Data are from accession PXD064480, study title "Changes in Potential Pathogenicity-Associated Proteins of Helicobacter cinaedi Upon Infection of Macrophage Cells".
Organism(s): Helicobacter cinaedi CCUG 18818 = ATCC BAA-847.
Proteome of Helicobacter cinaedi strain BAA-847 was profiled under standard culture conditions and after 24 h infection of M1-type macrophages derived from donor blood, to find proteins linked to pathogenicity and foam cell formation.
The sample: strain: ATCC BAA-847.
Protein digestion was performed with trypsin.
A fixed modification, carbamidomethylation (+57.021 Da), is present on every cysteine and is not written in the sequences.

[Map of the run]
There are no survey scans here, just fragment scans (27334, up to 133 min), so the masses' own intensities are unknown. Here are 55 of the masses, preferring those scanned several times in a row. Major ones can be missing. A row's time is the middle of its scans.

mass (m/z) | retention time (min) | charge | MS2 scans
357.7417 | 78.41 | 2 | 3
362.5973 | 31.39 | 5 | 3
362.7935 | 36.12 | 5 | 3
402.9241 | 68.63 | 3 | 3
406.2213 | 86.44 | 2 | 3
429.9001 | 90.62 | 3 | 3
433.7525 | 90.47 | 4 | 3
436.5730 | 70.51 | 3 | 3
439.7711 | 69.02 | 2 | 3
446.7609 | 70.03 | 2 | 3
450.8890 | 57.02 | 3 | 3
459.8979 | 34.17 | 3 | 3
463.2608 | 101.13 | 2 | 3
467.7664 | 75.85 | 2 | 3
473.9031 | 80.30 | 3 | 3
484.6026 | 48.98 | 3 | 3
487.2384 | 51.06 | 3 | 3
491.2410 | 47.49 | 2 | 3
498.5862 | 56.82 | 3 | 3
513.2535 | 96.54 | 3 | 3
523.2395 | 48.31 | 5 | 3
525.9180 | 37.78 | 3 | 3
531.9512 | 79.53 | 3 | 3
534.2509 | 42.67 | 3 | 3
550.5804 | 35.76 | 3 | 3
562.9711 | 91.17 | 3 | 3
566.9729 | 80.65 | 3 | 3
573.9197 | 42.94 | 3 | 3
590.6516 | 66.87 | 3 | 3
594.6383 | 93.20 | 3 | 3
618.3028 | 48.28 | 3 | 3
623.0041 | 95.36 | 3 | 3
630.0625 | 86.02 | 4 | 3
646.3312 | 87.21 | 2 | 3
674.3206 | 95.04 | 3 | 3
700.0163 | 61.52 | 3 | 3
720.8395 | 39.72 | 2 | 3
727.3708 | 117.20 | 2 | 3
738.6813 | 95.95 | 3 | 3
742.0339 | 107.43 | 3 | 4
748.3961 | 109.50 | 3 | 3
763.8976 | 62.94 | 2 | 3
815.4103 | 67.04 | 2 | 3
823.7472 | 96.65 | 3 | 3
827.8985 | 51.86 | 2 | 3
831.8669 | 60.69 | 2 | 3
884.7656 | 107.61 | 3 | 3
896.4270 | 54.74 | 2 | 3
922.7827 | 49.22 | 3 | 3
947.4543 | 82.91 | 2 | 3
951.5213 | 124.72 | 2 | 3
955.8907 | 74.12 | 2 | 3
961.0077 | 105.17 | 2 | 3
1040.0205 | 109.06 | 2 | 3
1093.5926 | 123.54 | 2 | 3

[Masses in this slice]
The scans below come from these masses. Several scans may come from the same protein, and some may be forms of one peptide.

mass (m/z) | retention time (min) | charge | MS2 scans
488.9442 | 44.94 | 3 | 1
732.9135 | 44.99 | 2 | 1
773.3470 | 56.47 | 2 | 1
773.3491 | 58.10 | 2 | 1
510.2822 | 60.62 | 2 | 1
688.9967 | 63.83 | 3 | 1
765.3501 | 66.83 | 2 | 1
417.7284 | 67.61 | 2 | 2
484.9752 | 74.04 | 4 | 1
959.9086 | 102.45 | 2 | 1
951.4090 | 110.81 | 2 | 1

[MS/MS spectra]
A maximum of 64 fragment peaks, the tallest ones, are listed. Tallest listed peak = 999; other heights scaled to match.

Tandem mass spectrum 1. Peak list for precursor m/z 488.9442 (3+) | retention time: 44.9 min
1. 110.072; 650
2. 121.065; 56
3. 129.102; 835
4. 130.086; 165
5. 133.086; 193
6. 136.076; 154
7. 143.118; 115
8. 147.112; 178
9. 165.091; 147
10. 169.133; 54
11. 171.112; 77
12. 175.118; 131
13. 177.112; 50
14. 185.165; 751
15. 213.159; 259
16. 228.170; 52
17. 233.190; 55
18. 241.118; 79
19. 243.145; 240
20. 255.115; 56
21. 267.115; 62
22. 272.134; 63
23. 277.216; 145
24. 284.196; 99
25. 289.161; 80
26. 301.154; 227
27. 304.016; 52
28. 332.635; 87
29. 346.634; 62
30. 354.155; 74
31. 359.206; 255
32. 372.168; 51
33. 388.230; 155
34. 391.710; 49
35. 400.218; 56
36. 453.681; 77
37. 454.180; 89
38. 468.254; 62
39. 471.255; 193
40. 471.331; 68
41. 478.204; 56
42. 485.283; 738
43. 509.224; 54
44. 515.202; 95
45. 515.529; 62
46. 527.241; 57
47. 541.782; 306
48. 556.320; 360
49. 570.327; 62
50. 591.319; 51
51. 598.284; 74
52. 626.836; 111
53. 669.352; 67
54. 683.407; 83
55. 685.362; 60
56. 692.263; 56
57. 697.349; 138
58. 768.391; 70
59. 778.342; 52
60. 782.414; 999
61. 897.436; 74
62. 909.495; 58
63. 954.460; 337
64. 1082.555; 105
Identified fragments:
int VA-CO 143.118
int VA 171.112
y1 175.118
a2 185.165
b2 213.159
int VK 228.170
y4^2 243.145
y2-NH3 272.134
b3 284.196
y2 289.161
y3 388.230
y7^2 391.710
int VKGD 400.218
y4-NH3 468.254
y4 485.283
y10^2 541.782
y5 556.320
y11^2 591.319
y12^2 626.836
b7 683.407
y6 685.362
y7 782.414
y8 897.436
b9 909.495
y9 954.460
y10 1082.555
Rank 1: IVAVKGDPEAPVNR, confident, 99%

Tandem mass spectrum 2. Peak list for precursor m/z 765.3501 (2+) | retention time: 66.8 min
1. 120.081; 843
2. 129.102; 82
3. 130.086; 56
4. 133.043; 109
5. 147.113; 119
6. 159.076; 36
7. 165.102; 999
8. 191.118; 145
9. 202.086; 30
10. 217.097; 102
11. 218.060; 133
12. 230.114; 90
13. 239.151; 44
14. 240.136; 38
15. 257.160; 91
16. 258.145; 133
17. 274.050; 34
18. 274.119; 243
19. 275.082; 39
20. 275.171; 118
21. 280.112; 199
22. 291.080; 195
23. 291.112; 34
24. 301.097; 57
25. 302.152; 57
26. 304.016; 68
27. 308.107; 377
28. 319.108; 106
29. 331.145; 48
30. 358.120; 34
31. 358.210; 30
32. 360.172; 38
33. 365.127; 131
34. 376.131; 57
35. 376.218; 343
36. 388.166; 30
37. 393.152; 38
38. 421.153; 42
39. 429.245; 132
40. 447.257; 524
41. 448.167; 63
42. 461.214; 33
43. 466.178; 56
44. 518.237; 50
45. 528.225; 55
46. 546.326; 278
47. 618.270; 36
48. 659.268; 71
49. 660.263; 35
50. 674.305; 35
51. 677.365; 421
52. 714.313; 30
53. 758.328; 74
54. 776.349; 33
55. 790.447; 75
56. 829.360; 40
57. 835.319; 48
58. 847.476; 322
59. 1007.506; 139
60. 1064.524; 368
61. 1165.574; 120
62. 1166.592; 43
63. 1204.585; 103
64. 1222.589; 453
Identified fragments:
Imm-F 120.081
y1-H2O 129.102
y1-NH3 130.086
Imm-C(cam) 133.043
y1 147.113
int GT 159.076
int CG 218.060
int TQ 230.114
y2-H2O 257.160
y2-NH3 258.145
int GCG 275.082
y2 275.171
a2 280.112
int CGT-H2O 301.097
int GIM 302.152
b2 308.107
int CGT 319.108
int CGI 331.145
y3-H2O 358.210
b3 365.127
int CGTG 376.131
y3 376.218
int GCGI 388.166
y4-H2O 429.245
y4 447.257
b4-H2O 448.167
b4 466.178
y5 546.326
y6 677.365
y7 790.447
b8-H2O 835.319
y8 847.476
y9 1007.506
y10 1064.524
y11 1165.574
y12-H2O 1204.585
y12 1222.589
Rank 1: FCGTGCGIMVATQK, confident, 99%

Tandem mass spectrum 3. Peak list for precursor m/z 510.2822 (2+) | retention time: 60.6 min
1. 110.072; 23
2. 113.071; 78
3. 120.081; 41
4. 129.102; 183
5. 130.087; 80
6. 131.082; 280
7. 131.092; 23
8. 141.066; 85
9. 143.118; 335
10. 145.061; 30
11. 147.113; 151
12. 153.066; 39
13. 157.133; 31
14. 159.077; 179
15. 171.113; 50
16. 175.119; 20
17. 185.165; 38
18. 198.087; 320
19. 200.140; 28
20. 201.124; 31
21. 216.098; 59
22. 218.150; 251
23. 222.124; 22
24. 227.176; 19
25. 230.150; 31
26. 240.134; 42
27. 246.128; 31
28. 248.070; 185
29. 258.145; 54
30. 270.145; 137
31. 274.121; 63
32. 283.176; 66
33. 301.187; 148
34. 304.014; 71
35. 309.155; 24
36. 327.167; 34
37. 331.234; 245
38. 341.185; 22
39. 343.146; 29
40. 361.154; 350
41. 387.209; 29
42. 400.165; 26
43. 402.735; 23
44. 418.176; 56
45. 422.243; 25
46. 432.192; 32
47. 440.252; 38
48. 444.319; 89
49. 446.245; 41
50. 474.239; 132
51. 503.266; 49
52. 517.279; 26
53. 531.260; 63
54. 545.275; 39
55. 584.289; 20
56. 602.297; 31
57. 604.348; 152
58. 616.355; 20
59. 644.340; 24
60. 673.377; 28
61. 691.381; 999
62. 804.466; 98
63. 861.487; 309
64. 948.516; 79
Identified fragments:
y1-H2O 129.102
y1-NH3 130.087
a2 131.082
y1-NH3+i 131.092
b2-H2O 141.066
int GI-CO 143.118
int SG 145.061
y1 147.113
b2 159.077
int GI 171.113
b3-H2O 198.087
y2-H2O 200.140
y2-NH3 201.124
b3 216.098
y2 218.150
int II 227.176
int SGI-H2O 240.134
int CI-CO 246.128
int SC 248.070
int SGI 258.145
int CI 274.121
y3 331.234
int ISC-H2O 343.146
int ISC 361.154
y7^2 402.735
int GISC 418.176
y8-H2O^2 422.243
y4 444.319
int ISCI 474.239
y5 604.348
y6-H2O 673.377
y6 691.381
y7 804.466
y8 861.487
y9 948.516
Rank 1: ASGISCIIAK, confident, 99%

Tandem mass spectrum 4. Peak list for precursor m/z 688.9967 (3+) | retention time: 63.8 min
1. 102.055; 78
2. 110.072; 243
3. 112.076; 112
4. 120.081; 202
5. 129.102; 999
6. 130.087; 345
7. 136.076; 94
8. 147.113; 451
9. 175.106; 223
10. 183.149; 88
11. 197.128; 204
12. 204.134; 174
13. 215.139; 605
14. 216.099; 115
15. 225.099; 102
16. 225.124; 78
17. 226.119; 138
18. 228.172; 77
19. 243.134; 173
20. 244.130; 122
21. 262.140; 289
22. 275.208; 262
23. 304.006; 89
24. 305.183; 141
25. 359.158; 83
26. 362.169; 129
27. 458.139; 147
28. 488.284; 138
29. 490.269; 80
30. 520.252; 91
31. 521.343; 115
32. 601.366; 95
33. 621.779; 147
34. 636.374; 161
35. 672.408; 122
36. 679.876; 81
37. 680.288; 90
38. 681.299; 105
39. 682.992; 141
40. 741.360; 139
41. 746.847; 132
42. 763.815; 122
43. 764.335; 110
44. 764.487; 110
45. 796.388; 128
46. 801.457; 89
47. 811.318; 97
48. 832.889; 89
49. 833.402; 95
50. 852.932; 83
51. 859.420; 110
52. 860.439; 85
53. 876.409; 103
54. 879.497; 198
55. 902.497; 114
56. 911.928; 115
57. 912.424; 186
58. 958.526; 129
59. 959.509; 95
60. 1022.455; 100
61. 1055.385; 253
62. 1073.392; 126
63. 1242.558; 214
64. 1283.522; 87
Identified fragments:
a1 102.055
Imm-H 110.072
Imm-F 120.081
y1-H2O 129.102
y1-NH3 130.087
y1 147.113
a2 215.139
int SH 225.099
b2-H2O 225.124
int VK 228.172
b2 243.134
int DK 244.130
y2 275.208
int DKD 359.158
int DFV 362.169
y8-NH3^2 488.284
int KDFV 490.269
b5-H2O 520.252
y4 521.343
y5 636.374
b6-H2O 680.288
parent-H2O^3 682.992
b13-H2O^2 763.815
b7-H2O 811.318
y13^2 832.889
y14^2 876.409
y7 879.497
y15^2 911.928
y15^2+i 912.424
b9-H2O 1055.385
b9 1073.392
b11-H2O 1283.522
Rank 1: ELASHCMEDIDKDFVKK, confident, 99%

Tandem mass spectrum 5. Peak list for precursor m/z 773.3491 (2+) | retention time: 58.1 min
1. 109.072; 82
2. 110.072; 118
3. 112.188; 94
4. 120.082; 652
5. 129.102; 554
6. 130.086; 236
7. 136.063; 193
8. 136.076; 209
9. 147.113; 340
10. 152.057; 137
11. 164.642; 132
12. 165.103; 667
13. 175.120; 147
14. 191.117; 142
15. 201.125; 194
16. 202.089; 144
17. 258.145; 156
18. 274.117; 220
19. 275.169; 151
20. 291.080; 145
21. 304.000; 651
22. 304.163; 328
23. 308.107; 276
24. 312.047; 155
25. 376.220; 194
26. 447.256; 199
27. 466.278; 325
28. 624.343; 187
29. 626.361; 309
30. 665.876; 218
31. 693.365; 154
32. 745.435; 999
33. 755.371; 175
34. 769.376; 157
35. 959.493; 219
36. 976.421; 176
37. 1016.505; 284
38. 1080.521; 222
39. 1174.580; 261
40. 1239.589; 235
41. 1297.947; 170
Relative to scan 2, the neutral mass is about 16.00 Da heavier. Shared peaks include that scan's b2, y1, y2, y3 and y4. Shifted by that mass: scan 2's y6 to 693.365, y10 to 1080.521.
Identified fragments:
Imm-F 120.082
y1-H2O 129.102
y1-NH3 130.086
y1 147.113
y2-NH3 258.145
y2 275.169
b2 308.107
y3 376.220
y4 447.256
y6 693.365
y9-CH4SO 959.493
y10 1080.521
Rank 1: FCGTGCGIM[Oxidation]VATQK, confident, 99%

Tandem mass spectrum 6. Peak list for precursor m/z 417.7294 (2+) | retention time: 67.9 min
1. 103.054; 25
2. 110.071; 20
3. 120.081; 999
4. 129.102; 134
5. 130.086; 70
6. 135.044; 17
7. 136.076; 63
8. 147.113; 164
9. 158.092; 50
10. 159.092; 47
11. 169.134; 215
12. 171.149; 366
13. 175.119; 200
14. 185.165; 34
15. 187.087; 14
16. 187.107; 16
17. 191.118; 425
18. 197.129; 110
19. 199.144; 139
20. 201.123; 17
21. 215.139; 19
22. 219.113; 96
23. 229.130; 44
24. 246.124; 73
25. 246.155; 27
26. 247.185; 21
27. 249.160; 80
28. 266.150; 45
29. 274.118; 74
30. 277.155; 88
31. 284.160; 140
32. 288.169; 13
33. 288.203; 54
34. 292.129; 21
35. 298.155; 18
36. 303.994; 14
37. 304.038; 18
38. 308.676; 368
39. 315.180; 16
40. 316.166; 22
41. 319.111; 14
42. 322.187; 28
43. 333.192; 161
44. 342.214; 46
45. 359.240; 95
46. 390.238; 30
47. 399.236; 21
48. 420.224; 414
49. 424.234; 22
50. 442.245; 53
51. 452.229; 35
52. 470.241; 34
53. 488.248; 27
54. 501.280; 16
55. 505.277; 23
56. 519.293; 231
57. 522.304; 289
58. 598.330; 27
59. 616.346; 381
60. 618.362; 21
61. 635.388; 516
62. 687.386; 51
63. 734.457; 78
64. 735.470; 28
Identified fragments:
Imm-F 120.081
y1-H2O 129.102
y1-NH3 130.086
y1 147.113
Imm-W 159.092
int PV-CO 169.134
int VS 187.107
a2 191.118
int PV 197.129
b2 219.113
int SW-CO 246.124
int PVS-H2O 266.150
int SW 274.118
int PVS 284.160
a3 288.169
b3-H2O 298.155
y5^2 308.676
y2-H2O 315.180
b3 316.166
y2 333.192
y3 420.224
int PVSW 470.241
y4-H2O 501.280
y4 519.293
y5-H2O 598.330
y5 616.346
y6 687.386
Rank 1: FAPVSWK, confident, 99%
Another precursor seems to contribute: VVIYLAR (2+), giving y1 175.119, b2 199.144, y2 246.155, y3 359.240, y4 522.304, y5 635.388, y6 734.457

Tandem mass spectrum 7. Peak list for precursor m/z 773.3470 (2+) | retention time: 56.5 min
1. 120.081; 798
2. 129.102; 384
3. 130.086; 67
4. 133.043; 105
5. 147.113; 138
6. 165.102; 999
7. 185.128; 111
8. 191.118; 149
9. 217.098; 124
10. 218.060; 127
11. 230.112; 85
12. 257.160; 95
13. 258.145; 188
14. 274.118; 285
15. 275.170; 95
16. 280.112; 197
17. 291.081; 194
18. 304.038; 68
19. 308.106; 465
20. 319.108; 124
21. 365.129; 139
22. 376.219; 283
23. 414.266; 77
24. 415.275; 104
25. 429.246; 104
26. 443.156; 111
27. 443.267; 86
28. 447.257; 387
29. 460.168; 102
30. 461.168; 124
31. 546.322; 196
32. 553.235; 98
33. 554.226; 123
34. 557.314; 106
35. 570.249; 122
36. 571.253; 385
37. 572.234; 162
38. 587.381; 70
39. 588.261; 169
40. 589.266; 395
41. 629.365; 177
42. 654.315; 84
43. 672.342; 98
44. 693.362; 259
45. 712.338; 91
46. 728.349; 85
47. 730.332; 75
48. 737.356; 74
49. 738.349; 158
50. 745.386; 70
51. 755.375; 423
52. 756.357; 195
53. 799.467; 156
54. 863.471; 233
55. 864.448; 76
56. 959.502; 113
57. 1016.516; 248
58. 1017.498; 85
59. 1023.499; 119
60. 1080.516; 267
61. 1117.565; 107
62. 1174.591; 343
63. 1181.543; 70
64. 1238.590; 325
The same precursor as scan 5, but 2 min earlier. Shared peaks include scan 5's b2, y1, y2, y3, y4, y6 and y10.
Identified fragments:
Imm-F 120.081
y1-H2O 129.102
y1-NH3 130.086
Imm-C(cam) 133.043
y1 147.113
y2-H2O 257.160
y2-NH3 258.145
y2 275.170
a2 280.112
b2 308.106
int CGT 319.108
b3 365.129
y3 376.219
y4-H2O 429.246
y4 447.257
y5 546.322
y6-CH4SO 629.365
y6 693.362
y8-CH4SO 799.467
y8 863.471
y9-CH4SO 959.502
y10-CH4SO 1016.516
y9 1023.499
y10 1080.516
y11-CH4SO 1117.565
y12-CH4SO 1174.591
y12 1238.590
Rank 1: FCGTGCGIM[Oxidation]VATQK, confident, 99%

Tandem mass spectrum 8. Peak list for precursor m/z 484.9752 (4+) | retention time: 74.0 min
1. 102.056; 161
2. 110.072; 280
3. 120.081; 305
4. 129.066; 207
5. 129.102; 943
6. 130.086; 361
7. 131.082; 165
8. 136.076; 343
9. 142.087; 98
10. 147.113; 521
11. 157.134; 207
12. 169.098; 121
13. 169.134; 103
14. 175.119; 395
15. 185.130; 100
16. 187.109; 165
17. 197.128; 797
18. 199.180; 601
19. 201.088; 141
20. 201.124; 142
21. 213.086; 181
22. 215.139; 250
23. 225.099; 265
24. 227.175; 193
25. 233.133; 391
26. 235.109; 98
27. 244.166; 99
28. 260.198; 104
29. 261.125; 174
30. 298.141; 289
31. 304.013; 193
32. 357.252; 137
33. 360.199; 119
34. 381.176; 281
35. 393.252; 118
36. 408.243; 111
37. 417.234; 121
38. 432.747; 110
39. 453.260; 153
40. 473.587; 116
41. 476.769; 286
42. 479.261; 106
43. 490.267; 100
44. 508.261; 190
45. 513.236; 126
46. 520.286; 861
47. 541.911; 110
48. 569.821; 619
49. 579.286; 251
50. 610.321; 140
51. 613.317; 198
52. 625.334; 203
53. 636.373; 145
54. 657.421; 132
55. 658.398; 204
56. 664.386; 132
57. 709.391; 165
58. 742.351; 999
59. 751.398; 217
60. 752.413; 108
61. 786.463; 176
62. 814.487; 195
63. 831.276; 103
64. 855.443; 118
Relative to scan 4, the neutral mass is about 128.10 Da lighter. Shared peaks include that scan's y1. Shifted by that mass: that scan's y4 to 393.252 (y3 here), y7 to 751.398 (y6 here).
Identified fragments:
a1 102.056
Imm-H 110.072
Imm-F 120.081
y1-H2O 129.102
y1-NH3 130.086
y1 147.113
y3^2 197.128
a2 215.139
y3 393.252
y7^2 432.747
y8^2 490.267
y13^3 541.911
y5 636.373
y6 751.398
Rank 1: ELASHCMEDIDKDFVK, probable, 90%

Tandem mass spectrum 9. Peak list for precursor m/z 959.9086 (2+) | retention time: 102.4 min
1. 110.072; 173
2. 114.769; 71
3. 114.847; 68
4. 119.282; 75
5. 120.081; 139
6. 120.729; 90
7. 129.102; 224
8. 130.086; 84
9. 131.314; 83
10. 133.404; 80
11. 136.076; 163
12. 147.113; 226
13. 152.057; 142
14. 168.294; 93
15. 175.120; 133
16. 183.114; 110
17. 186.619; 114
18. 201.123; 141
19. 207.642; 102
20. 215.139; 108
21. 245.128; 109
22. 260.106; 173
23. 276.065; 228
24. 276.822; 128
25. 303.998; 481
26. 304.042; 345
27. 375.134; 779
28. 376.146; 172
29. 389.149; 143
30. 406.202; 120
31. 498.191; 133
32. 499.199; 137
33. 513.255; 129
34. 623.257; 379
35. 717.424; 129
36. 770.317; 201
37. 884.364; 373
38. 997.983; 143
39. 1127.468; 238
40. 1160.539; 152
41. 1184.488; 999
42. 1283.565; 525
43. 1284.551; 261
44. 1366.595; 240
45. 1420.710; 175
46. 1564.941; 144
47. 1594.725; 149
Identified fragments:
Imm-F 120.081
y1 175.120
y2-NH3 245.128
b2 260.106
int CD 276.065
b3 375.134
int CDI 389.149
y4 406.202
y6 623.257
y7 770.317
y8 884.364
y10 1127.468
y11 1184.488
y12 1283.565
y13-CH4SO 1366.595
Rank 1: VCDIM[Oxidation]VGGWNFGCGSSR picked at isotope +1, confident, 99%

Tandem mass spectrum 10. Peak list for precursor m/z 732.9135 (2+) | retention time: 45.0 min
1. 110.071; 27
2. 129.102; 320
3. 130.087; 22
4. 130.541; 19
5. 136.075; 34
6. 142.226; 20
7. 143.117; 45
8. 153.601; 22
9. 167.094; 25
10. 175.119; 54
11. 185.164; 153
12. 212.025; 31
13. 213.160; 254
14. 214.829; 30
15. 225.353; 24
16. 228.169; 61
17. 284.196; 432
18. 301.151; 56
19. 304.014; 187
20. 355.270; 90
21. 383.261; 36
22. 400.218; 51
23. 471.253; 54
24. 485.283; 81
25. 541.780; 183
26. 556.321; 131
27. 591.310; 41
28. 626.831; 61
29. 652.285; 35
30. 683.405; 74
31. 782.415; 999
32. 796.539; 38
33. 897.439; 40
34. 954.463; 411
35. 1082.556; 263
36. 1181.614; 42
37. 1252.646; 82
Same neutral mass as scan 1, in a different charge state and at about the same time. The peaks in common include scan 1's y5, y7, y8, y9, y10, y10^2, y11^2 and y12^2.
Identified fragments:
y1 175.119
a2 185.164
b2 213.160
int VK 228.169
b3 284.196
int KGD 301.151
a4 355.270
b4 383.261
int VKGD 400.218
y4 485.283
y10^2 541.780
y5 556.321
y11^2 591.310
y12^2 626.831
b7 683.405
y7 782.415
y8 897.439
y9 954.463
y10 1082.556
y11 1181.614
y12 1252.646
Rank 1: IVAVKGDPEAPVNR, confident, 99%

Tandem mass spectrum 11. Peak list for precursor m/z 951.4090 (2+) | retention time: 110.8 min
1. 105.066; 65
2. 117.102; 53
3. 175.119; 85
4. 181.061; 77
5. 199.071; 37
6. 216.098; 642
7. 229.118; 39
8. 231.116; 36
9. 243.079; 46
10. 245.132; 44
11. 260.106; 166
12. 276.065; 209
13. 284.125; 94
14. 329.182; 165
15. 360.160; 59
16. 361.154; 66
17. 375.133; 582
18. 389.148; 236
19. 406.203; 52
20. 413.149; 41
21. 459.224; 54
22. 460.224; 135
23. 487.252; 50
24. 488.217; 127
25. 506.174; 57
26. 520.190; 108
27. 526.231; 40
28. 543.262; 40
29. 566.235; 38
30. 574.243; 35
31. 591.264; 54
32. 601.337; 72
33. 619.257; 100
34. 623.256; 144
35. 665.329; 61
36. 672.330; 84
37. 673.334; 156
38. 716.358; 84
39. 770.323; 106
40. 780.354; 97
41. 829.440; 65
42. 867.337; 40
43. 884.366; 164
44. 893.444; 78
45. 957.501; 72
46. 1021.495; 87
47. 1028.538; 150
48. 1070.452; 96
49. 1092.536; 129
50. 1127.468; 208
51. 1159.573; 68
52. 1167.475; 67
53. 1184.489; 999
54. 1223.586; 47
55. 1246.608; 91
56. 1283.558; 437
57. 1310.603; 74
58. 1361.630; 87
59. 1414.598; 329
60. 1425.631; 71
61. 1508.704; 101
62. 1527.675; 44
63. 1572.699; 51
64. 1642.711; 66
Identified fragments:
y1 175.119
int DI 229.118
int MV 231.116
int IM 245.132
b2 260.106
int CD 276.065
int DIM 360.160
b3 375.133
int CDI 389.148
y4 406.203
int DIMV 459.224
a4 460.224
b4 488.217
int CDIM 520.190
y5 566.235
a5 591.264
b5 619.257
y6 623.256
y7 770.323
y8-NH3 867.337
y8 884.366
y9 1070.452
y10 1127.468
y11 1184.489
y12 1283.558
y13 1414.598
y14 1527.675
y15 1642.711
Rank 1: VCDIMVGGWNFGCGSSR, confident, 99%

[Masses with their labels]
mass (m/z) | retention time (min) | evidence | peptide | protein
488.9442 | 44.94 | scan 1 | IVAVKGDPEAPVNR | napA
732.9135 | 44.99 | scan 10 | IVAVKGDPEAPVNR | napA
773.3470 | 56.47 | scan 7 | FCGTGCGIM[Oxidation]VATQK | napA
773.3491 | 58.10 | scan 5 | FCGTGCGIM[Oxidation]VATQK | napA
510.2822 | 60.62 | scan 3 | ASGISCIIAK | leuD
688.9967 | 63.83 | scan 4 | ELASHCMEDIDKDFVKK | leuD
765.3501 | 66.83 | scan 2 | FCGTGCGIMVATQK | napA
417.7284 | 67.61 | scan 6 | FAPVSWK | napA
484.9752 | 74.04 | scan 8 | ELASHCMEDIDKDFVK | leuD
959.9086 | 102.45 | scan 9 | VCDIM[Oxidation]VGGWNFGCGSSR picked at isotope +1 | leuD
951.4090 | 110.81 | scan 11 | VCDIMVGGWNFGCGSSR | leuD

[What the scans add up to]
- Scans 1, 2, 5, 6, 7 and 10: 3 peptides of Nitrate reductase (napA, A0AAI8QH72). These scans cover residues 58-71, 79-92 and 131-137 of its 937 residues.
- Scans 3, 4, 8, 9 and 11: 4 peptides of 3-isopropylmalate dehydratase small subunit (leuD, A0ABN0B9L5). These scans cover residues 46-62, 65-81 and 90-99 of its 177 residues.